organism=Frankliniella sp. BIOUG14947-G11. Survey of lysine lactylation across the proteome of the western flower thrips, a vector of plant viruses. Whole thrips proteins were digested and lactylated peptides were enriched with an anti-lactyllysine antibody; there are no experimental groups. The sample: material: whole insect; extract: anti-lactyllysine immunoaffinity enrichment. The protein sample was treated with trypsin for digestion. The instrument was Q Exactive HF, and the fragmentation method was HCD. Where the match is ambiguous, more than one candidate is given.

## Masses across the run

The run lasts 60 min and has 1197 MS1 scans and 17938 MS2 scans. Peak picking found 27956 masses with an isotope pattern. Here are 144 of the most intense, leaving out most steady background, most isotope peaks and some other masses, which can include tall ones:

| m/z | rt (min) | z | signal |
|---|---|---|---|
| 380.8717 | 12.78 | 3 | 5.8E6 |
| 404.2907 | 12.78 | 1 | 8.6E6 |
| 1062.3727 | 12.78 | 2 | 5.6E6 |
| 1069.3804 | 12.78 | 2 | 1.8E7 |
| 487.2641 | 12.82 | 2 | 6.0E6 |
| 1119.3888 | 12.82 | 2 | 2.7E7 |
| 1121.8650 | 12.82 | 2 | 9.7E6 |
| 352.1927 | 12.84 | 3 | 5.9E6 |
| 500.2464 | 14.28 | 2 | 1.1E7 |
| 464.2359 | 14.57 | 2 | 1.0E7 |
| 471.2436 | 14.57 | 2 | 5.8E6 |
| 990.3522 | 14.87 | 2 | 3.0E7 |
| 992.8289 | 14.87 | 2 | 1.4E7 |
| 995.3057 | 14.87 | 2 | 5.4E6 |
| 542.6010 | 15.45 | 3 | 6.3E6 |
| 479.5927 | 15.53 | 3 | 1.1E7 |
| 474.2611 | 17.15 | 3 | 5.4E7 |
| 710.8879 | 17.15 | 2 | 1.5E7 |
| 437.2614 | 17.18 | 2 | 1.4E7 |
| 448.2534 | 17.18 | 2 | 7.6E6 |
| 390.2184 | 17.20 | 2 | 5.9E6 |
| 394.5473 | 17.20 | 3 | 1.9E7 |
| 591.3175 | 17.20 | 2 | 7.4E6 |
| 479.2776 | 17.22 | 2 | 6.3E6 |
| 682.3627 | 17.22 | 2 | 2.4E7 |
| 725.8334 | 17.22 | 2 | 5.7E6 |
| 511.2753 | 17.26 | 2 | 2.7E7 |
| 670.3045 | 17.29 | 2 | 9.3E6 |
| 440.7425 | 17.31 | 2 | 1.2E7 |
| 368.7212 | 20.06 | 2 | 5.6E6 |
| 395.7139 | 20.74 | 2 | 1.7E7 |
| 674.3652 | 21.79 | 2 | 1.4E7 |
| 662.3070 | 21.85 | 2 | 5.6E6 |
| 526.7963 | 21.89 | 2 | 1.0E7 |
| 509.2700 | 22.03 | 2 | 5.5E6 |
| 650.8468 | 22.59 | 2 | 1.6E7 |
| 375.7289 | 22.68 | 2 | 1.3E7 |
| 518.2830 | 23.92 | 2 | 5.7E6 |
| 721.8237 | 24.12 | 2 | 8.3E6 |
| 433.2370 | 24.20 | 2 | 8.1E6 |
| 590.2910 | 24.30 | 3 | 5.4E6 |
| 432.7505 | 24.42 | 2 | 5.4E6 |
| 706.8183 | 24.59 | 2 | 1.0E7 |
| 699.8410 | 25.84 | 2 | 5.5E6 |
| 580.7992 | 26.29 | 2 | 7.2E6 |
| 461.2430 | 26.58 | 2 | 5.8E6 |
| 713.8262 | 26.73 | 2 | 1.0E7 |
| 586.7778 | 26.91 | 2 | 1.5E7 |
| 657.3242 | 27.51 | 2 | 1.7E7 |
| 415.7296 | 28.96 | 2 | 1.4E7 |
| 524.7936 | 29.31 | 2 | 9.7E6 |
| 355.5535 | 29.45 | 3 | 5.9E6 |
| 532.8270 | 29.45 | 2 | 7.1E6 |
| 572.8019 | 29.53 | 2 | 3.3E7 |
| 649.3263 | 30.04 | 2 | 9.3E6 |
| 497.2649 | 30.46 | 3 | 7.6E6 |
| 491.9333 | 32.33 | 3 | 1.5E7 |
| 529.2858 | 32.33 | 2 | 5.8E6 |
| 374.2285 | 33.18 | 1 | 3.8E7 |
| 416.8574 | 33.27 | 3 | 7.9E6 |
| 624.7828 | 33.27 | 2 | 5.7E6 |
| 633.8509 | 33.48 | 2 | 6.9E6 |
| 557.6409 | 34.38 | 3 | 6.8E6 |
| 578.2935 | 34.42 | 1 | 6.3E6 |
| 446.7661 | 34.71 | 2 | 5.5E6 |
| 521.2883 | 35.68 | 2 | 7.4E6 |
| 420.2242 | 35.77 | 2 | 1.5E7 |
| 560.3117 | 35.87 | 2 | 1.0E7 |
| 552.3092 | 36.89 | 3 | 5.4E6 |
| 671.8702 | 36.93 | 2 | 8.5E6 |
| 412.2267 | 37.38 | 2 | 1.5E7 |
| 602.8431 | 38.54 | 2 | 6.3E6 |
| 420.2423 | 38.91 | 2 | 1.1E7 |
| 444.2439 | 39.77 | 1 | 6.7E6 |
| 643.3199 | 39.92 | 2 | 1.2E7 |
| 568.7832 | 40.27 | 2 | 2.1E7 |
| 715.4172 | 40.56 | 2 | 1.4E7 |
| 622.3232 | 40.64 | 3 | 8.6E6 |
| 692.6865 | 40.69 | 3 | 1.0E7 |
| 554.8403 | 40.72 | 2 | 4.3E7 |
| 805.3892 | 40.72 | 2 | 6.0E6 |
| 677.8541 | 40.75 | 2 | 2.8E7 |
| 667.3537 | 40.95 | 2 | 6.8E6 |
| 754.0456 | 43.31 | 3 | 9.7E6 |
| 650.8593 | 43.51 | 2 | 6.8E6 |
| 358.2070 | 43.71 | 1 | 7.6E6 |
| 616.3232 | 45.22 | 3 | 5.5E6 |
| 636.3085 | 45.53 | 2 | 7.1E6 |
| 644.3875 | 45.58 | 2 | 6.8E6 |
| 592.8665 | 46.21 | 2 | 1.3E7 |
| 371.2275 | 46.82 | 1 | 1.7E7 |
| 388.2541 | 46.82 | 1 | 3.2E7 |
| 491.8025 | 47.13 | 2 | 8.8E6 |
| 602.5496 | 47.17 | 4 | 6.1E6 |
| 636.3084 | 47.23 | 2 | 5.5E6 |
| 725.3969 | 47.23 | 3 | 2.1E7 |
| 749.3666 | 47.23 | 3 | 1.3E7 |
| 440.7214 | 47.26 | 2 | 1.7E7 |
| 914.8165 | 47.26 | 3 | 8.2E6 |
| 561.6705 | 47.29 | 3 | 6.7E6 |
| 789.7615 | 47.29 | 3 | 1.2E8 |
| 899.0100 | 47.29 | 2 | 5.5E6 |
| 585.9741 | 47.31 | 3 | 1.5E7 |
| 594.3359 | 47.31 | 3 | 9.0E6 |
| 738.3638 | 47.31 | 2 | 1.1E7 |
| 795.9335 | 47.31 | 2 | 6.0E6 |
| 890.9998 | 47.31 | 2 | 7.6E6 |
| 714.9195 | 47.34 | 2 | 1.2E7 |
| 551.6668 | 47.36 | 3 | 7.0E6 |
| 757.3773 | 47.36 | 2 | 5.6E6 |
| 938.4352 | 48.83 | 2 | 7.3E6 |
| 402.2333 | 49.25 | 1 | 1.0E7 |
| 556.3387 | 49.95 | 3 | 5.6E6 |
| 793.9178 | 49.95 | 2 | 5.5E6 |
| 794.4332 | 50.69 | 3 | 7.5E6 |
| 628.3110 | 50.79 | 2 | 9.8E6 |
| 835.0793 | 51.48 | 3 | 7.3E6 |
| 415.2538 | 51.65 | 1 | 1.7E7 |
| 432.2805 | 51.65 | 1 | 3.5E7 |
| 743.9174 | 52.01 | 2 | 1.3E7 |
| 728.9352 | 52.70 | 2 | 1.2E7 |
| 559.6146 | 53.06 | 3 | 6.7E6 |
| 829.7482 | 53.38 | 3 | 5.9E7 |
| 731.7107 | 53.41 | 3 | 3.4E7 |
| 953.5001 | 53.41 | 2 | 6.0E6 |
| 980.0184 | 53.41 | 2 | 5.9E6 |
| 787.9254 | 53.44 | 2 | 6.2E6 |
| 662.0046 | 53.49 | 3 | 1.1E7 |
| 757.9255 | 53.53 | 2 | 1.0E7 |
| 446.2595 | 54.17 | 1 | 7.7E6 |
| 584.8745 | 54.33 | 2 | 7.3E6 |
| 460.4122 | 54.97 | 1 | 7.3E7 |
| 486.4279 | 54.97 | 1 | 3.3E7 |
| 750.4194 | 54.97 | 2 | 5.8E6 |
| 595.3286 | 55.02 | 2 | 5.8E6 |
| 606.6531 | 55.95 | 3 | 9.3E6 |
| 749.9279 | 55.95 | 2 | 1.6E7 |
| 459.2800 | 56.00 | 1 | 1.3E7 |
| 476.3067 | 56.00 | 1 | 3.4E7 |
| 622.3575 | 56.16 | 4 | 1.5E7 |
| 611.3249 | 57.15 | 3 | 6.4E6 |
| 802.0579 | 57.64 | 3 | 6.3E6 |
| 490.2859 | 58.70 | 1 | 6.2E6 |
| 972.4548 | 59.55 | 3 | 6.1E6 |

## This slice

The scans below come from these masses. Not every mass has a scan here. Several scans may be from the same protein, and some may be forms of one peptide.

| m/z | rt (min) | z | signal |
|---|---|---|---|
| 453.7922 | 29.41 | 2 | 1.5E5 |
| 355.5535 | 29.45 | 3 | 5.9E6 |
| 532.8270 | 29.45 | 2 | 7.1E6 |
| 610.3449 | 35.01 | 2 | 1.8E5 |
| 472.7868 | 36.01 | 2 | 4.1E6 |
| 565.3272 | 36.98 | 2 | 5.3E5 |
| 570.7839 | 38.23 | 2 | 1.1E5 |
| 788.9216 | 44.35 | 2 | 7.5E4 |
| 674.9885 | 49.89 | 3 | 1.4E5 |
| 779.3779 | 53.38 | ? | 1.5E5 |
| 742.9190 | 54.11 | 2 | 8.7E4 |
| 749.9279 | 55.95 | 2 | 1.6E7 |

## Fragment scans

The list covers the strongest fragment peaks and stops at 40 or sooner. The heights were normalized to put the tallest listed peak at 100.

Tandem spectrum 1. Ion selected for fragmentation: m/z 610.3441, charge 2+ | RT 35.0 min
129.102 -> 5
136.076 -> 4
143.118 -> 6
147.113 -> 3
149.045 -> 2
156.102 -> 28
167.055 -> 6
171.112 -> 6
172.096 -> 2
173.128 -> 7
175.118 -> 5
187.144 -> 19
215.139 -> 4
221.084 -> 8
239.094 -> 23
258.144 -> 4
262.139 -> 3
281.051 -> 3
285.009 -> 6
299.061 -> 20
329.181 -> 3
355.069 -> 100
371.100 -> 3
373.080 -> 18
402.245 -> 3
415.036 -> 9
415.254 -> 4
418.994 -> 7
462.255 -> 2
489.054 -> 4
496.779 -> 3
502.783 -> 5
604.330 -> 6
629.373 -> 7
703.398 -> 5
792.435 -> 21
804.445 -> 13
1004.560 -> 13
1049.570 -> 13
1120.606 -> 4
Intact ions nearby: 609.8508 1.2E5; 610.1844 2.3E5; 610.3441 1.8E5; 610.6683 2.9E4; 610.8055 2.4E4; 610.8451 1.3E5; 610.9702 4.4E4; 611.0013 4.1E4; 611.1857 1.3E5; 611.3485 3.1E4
Interpretation: VAGK[+72.0211]YNLQVR
Estimated probability: 0.90
From: arginine kinase (LOC113213340, A0A9C6WRU5, Frankliniella occidentalis)
Assigned peaks: 792.435 is y6 | 1049.570 is y8 | 629.373 is y5 | 143.118 is a2 | 171.112 is b2 | 175.118 is y1 | 1120.606 is y9 | 136.076 is Y immonium | 402.245 is y3 | 496.779 is y7^2+

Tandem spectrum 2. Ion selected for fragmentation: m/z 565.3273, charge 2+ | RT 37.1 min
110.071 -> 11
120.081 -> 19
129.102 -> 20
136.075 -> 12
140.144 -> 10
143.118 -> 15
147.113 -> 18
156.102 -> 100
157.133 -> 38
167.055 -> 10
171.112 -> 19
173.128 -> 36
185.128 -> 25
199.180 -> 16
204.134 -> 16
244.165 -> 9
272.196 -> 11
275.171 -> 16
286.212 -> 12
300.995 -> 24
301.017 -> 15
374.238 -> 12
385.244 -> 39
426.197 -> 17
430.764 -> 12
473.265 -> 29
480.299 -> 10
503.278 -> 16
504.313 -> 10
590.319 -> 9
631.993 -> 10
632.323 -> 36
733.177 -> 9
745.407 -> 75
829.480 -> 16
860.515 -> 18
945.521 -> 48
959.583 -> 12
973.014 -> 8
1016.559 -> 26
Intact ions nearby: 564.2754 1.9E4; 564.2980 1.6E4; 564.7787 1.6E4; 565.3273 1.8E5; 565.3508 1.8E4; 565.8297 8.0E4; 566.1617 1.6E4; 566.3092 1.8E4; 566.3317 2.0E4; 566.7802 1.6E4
Interpretation: LAK[+72.0211]LEEVAGK
Estimated probability: 0.90
From: arginine kinase (LOC113213340, A0A9C6WRU5, Frankliniella occidentalis)
Assigned peaks: 745.407 is y7 | 945.521 is y8 | 385.244 is b3 | 157.133 is a2 | 632.323 is y6 | 473.265 is y8^2+ | 1016.559 is y9 | 185.128 is b2 | 129.102 is y1-H2O | 171.112 is internal VA | 147.113 is y1 | 275.171 is y3 | 503.278 is y5 | 204.134 is y2 | 143.118 is internal VA-CO | 374.238 is y4

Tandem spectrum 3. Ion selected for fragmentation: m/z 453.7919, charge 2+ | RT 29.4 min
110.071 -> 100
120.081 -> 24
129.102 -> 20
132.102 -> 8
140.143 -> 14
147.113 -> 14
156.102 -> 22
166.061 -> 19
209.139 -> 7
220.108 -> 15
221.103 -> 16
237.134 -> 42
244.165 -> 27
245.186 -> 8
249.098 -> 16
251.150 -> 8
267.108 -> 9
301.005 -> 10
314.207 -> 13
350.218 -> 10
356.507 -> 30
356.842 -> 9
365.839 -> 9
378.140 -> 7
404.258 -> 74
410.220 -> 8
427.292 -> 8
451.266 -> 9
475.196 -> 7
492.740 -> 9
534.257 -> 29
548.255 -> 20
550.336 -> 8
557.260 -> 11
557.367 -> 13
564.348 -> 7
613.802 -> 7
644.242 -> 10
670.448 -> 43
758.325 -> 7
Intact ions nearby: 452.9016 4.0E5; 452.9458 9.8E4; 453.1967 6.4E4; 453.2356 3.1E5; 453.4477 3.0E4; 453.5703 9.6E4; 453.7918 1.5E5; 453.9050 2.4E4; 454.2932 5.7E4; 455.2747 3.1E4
Interpretation: VHIK[+72.0211]LPK
Estimated probability: 0.90
From: arginine kinase (LOC113213340, A0A9C6WRU5, Frankliniella occidentalis)
Assigned peaks: 110.071 is H immonium | 404.258 is y6^2+ | 670.448 is y5 | 237.134 is b2 | 244.165 is y2 | 129.102 is y1-H2O | 147.113 is y1 | 557.367 is y4 | 314.207 is internal IK[+72.0211] | 350.218 is b3 | 451.266 is internal HIK[+72.0211] | 550.336 is b4 | 251.150 is internal HI | 427.292 is internal IK[+72.0211]L | 209.139 is a2 | 564.348 is internal HIK[+72.0211]L

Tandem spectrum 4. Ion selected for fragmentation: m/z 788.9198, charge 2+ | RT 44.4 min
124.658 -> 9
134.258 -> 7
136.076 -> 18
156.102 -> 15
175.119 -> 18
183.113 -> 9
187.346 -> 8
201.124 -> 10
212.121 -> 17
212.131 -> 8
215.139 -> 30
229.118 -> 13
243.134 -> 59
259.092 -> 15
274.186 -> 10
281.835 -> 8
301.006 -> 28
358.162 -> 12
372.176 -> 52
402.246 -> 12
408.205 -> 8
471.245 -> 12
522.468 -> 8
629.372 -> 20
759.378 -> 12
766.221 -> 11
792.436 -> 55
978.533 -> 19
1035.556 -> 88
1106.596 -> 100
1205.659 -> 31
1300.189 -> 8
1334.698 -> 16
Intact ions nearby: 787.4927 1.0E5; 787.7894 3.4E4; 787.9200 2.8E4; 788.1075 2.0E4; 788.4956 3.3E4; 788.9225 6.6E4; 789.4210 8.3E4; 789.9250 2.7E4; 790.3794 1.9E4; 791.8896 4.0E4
Compared with scan 1, this peptide measures about 357.15 Da heavier. Shared peaks include that scan's y1, y3, y5 and y6.
Interpretation: LEEVAGK[+58.0055]YNLQVR
Estimated probability: 0.75
Close rivals: something else, 0.25
From: arginine kinase (LOC113213340, A0A9C6WRU5, Frankliniella occidentalis), if the peptide is right
Assigned peaks: 1106.596 is y9 | 1035.556 is y8 | 243.134 is b2 | 792.436 is y6 | 372.176 is b3 | 1205.659 is y10 | 215.139 is a2 | 629.372 is y5 | 978.533 is y7 | 175.119 is y1 | 136.076 is Y immonium | 1334.698 is y11 | 259.092 is internal EE | 229.118 is internal EV | 358.162 is internal EEV | 471.245 is b4 | 402.246 is y3 | 274.186 is y2 | 201.124 is internal EV-CO

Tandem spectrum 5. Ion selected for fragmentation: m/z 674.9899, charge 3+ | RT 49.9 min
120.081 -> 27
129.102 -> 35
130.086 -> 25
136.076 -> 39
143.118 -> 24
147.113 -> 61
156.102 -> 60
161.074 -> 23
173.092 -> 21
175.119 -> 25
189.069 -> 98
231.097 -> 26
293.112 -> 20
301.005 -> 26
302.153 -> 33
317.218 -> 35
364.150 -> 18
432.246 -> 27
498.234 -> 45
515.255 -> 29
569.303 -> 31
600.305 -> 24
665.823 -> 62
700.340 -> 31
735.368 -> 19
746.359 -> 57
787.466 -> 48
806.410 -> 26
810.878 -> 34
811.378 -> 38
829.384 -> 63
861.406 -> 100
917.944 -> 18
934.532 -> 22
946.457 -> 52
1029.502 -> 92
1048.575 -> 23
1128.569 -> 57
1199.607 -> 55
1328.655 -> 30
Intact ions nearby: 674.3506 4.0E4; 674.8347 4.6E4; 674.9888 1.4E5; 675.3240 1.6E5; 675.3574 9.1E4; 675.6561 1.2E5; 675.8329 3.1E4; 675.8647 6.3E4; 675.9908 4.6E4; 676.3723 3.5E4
Interpretation: MGLTEYEAVK[+72.0211]EMHDGIK
Estimated probability: 0.90
From: arginine kinase (LOC113213340, A0A9C6WRU5, Frankliniella occidentalis)
Assigned peaks: 861.406 is y14^2+ | 189.069 is b2 | 1029.502 is y8 | 829.384 is y7 | 147.113 is y1 | 746.359 is y12^2+ | 1128.569 is y9 | 1199.607 is y10 | 946.457 is y16^2+ | 136.076 is Y immonium | 811.378 is y7-H2O | 317.218 is y3 | 129.102 is y1-H2O | 810.878 is y13^2+ | 302.153 is b3 | 700.340 is y6 | 569.303 is y5 | 1328.655 is y11 | 515.255 is y8^2+ | 432.246 is y4 | 231.097 is internal TE | 130.086 is y1-NH3 | 600.305 is y10^2+ | 161.074 is a2 | 293.112 is internal EY | 364.150 is internal YEA | 917.944 is y15^2+

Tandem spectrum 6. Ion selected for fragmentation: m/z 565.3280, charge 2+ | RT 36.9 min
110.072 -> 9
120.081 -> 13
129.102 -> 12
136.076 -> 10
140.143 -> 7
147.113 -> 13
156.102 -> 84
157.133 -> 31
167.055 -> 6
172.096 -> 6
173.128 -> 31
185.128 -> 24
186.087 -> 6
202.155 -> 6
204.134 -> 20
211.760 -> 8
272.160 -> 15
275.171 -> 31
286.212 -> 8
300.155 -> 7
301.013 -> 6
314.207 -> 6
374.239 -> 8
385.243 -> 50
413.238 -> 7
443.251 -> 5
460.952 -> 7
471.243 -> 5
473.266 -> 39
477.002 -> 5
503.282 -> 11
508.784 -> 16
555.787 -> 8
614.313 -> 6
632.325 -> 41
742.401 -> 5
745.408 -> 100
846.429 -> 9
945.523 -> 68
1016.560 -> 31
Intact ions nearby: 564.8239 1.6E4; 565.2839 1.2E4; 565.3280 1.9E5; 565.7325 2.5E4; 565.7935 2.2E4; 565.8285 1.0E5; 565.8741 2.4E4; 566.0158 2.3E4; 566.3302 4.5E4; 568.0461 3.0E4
The same precursor as scan 2 and at about the same time. Shared peaks include that scan's y3, y4, y5, y6, y7, y8, y8^2+ and y9.
Interpretation: LAK[+72.0211]LEEVAGK
Estimated probability: 0.90
From: arginine kinase (LOC113213340, A0A9C6WRU5, Frankliniella occidentalis)
Assigned peaks: 745.408 is y7 | 945.523 is y8 | 385.243 is b3 | 632.325 is y6 | 473.266 is y8^2+ | 275.171 is y3 | 1016.560 is y9 | 157.133 is a2 | 185.128 is b2 | 204.134 is y2 | 508.784 is y9^2+ | 272.160 is internal AK[+72.0211] | 147.113 is y1 | 129.102 is y1-H2O | 503.282 is y5 | 374.239 is y4 | 286.212 is internal K[+72.0211]L-CO | 300.155 is internal EVA | 314.207 is internal K[+72.0211]L | 614.313 is y6-H2O | 471.243 is internal LEEV | 443.251 is internal K[+72.0211]LE

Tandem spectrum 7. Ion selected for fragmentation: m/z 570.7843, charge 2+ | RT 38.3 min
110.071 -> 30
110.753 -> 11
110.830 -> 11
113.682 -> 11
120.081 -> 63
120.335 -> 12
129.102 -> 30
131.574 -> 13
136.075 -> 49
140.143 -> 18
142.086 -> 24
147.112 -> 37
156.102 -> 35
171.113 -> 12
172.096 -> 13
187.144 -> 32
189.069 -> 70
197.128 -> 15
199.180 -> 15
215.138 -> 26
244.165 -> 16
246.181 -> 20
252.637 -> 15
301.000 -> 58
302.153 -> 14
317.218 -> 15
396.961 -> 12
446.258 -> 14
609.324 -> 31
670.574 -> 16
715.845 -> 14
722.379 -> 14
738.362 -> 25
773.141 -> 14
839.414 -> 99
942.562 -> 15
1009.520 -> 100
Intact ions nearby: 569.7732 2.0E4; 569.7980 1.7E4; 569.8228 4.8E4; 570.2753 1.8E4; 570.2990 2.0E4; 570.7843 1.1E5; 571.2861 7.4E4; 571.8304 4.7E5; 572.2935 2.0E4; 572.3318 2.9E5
Relative to scan 5, the neutral mass is about 882.39 Da lighter. The peaks in common include that scan's b2, b3 and y1. Shifted by that mass: that scan's y9 to 246.181 (y2 here), y10 to 317.218 (y3 here), y11 to 446.258 (y4 here).
Interpretation: MGLTEYEAVK
Estimated probability: 0.99
From: arginine kinase (LOC113213340, A0A9C6WRU5, Frankliniella occidentalis)
Assigned peaks: 1009.520 is y9 | 839.414 is y7 | 189.069 is b2 | 136.075 is Y immonium | 147.112 is y1 | 187.144 is internal LT-CO | 609.324 is y5 | 129.102 is y1-H2O | 215.138 is internal LT | 738.362 is y6 | 246.181 is y2 | 317.218 is y3 | 197.128 is internal LT-H2O | 446.258 is y4 | 302.153 is b3 | 171.113 is internal GL

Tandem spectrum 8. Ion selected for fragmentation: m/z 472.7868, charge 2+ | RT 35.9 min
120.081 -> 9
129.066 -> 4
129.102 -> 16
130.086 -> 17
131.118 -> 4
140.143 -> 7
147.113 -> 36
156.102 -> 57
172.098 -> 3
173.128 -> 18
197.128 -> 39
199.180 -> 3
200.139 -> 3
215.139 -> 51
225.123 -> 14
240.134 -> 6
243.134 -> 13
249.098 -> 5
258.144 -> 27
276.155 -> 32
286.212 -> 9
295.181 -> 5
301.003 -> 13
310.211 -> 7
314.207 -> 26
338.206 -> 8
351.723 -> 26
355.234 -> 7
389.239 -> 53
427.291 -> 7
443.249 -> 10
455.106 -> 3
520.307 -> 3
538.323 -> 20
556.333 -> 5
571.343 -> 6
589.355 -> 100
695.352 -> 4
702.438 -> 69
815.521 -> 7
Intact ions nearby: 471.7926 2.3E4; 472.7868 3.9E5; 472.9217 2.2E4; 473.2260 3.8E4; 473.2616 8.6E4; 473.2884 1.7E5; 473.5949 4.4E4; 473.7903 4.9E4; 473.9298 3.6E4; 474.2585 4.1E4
Interpretation: ELIK[+72.0211]IEK
Estimated probability: 0.75
Close rivals: something else, 0.25
From: arginine kinase (LOC113213340, A0A9C6WRU5, Frankliniella occidentalis), if the peptide is right
Assigned peaks: 589.355 is y4 | 702.438 is y5 | 389.239 is y3 | 215.139 is a2 | 147.113 is y1 | 276.155 is y2 | 258.144 is y2-H2O | 351.723 is y5^2+ | 314.207 is internal IK[+72.0211] | 538.323 is b4-H2O | 130.086 is y1-NH3 | 129.102 is y1-H2O | 225.123 is b2-H2O | 243.134 is b2 | 443.249 is internal K[+72.0211]IE | 286.212 is internal IK[+72.0211]-CO | 338.206 is b3-H2O | 427.291 is internal LIK[+72.0211] | 815.521 is y6 | 571.343 is y4-H2O | 556.333 is b4 | 295.181 is y4^2+

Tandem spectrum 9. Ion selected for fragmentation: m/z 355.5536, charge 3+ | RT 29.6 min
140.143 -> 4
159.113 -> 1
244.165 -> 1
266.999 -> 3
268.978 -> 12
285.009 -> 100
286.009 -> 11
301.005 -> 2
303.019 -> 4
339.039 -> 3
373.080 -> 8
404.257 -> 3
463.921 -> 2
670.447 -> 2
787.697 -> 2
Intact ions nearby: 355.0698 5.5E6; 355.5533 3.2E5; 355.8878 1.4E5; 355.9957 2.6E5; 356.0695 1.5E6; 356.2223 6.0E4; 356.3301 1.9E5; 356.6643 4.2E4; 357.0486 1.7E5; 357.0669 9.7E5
Interpretation: ASVHIK[+72.0211]LPK
Estimated probability: 0.35
Close rivals: something else, 0.65
From: arginine kinase (LOC113213340, A0A9C6WRU5, Frankliniella occidentalis), if the peptide is right
Assigned peaks: 404.257 is y6^2+ | 670.447 is y5 | 244.165 is y2

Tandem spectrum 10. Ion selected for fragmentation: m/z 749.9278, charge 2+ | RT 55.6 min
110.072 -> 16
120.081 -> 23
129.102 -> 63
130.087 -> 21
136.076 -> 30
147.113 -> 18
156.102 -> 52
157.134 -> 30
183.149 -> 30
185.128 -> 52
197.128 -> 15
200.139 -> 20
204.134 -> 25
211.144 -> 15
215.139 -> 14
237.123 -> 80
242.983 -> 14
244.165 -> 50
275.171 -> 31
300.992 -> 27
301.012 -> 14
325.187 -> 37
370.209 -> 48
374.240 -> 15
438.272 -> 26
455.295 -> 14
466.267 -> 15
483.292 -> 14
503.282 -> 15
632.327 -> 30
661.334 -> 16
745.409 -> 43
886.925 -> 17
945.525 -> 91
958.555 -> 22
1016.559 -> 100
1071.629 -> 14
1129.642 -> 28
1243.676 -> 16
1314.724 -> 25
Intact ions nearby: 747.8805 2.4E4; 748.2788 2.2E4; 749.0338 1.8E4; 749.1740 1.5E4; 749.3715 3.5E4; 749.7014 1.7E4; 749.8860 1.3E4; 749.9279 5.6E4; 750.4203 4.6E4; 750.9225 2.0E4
Compared with scan 6, this peptide measures about 369.20 Da heavier. The peaks in common include scan 6's y2, y3, y4, y5, y6, y7, y8 and y9.
Interpretation: LAANLAK[+72.0211]LEEVAGK
Estimated probability: 0.90
From: arginine kinase (LOC113213340, A0A9C6WRU5, Frankliniella occidentalis)
Assigned peaks: 1016.559 is y9 | 945.525 is y8 | 129.102 is y1-H2O | 185.128 is b2 | 370.209 is b4 | 745.409 is y7 | 275.171 is y3 | 157.134 is a2 | 632.327 is y6 | 1129.642 is y10 | 204.134 is y2 | 1314.724 is y12 | 130.087 is y1-NH3 | 147.113 is y1 | 374.240 is y4 | 466.267 is b5-NH3 | 503.282 is y5 | 455.295 is a5 | 483.292 is b5

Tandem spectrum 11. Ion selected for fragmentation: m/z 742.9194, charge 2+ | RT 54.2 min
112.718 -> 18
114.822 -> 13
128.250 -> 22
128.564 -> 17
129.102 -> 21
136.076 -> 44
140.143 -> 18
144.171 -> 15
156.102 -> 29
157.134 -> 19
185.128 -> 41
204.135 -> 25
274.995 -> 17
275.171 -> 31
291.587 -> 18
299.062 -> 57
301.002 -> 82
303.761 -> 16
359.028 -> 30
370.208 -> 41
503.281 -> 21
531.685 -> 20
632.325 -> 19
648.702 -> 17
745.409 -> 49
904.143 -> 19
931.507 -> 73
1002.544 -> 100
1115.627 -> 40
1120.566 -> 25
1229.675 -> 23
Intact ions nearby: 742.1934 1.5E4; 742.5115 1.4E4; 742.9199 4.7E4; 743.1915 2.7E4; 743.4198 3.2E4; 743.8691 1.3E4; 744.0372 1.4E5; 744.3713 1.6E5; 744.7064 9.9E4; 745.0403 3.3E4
Compared with scan 10, this peptide measures about 14.02 Da lighter. Shared peaks include scan 10's b2, b4, y2, y3, y5, y6 and y7. Moved by the same mass: that scan's y8 to 931.507, y9 to 1002.544, y10 to 1115.627.
Interpretation: LAANLAK[+58.0055]LEEVAGK
Estimated probability: 0.75
Close rivals: something else, 0.25
From: arginine kinase (LOC113213340, A0A9C6WRU5, Frankliniella occidentalis), if the peptide is right
Assigned peaks: 1002.544 is y9 | 931.507 is y8 | 745.409 is y7 | 370.208 is b4 | 185.128 is b2 | 1115.627 is y10 | 275.171 is y3 | 204.135 is y2 | 1229.675 is y11 | 129.102 is y1-H2O | 503.281 is y5 | 157.134 is a2 | 632.325 is y6

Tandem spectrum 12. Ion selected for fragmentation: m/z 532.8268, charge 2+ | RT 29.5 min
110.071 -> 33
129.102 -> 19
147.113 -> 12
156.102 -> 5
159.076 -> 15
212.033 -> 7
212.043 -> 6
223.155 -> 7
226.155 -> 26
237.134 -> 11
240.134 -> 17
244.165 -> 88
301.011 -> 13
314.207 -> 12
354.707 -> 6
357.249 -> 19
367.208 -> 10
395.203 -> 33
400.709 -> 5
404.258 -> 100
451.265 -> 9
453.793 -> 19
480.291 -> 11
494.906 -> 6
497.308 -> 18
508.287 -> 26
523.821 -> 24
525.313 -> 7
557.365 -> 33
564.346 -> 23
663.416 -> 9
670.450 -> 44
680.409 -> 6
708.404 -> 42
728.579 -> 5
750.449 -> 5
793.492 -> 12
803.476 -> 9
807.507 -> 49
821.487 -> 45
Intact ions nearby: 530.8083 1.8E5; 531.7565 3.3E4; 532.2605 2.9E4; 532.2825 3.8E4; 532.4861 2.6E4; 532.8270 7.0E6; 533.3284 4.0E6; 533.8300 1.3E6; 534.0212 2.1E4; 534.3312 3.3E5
Relative to scan 3, the neutral mass is about 158.07 Da heavier. The peaks in common include that scan's y1, y2, y4, y5 and y6^2+. Shifted by that mass: that scan's b2 to 395.203 (b4 here), b3 to 508.287 (b5 here), b4 to 708.404 (b6 here).
Interpretation: ASVHIK[+72.0211]LPK
Estimated probability: 0.90
From: arginine kinase (LOC113213340, A0A9C6WRU5, Frankliniella occidentalis)
Assigned peaks: 404.258 is y6^2+ | 244.165 is y2 | 807.507 is y6 | 821.487 is b7 | 670.450 is y5 | 708.404 is b6 | 557.365 is y4 | 395.203 is b4 | 110.071 is H immonium | 226.155 is y2-H2O | 508.287 is b5 | 523.821 is prec-H2O^2+ | 564.346 is internal HIK[+72.0211]L | 453.793 is y7^2+ | 129.102 is y1-H2O | 357.249 is y3 | 497.308 is y8^2+ | 240.134 is b3-H2O | 159.076 is b2 | 147.113 is y1 | 793.492 is a7 | 314.207 is internal IK[+72.0211] | 480.291 is a5 | 237.134 is internal VH | 367.208 is a4 | 451.265 is b8-NH3^2+ | 803.476 is b7-H2O | 354.707 is b6^2+ | 680.409 is a6

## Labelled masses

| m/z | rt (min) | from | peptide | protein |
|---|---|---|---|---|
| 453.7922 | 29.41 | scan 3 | VHIK[+72.0211]LPK | arginine kinase (A0A9C6WRU5) |
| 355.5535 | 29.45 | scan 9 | ASVHIK[+72.0211]LPK (only a guess) | arginine kinase (A0A9C6WRU5), if the peptide is right |
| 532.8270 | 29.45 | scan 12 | ASVHIK[+72.0211]LPK | arginine kinase (A0A9C6WRU5) |
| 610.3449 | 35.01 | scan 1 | VAGK[+72.0211]YNLQVR | arginine kinase (A0A9C6WRU5) |
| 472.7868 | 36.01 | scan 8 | ELIK[+72.0211]IEK (uncertain) | arginine kinase (A0A9C6WRU5), if the peptide is right |
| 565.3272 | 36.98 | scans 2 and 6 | LAK[+72.0211]LEEVAGK | arginine kinase (A0A9C6WRU5) |
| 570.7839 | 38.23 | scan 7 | MGLTEYEAVK | arginine kinase (A0A9C6WRU5) |
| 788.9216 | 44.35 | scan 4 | LEEVAGK[+58.0055]YNLQVR (uncertain) | arginine kinase (A0A9C6WRU5), if the peptide is right |
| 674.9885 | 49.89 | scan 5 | MGLTEYEAVK[+72.0211]EMHDGIK | arginine kinase (A0A9C6WRU5) |
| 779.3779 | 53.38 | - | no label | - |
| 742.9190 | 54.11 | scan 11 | LAANLAK[+58.0055]LEEVAGK (uncertain) | arginine kinase (A0A9C6WRU5), if the peptide is right |
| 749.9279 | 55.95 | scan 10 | LAANLAK[+72.0211]LEEVAGK | arginine kinase (A0A9C6WRU5) |

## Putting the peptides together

- Scans 1, 2, 3, 5, 6, 7, 10 and 12: 7 peptides of arginine kinase (LOC113213340, A0A9C6WRU5, Frankliniella occidentalis). These scans cover residues 309-337 and 359-375 of its 384 residues. Scans 4, 8, 9 and 11 may belong here too.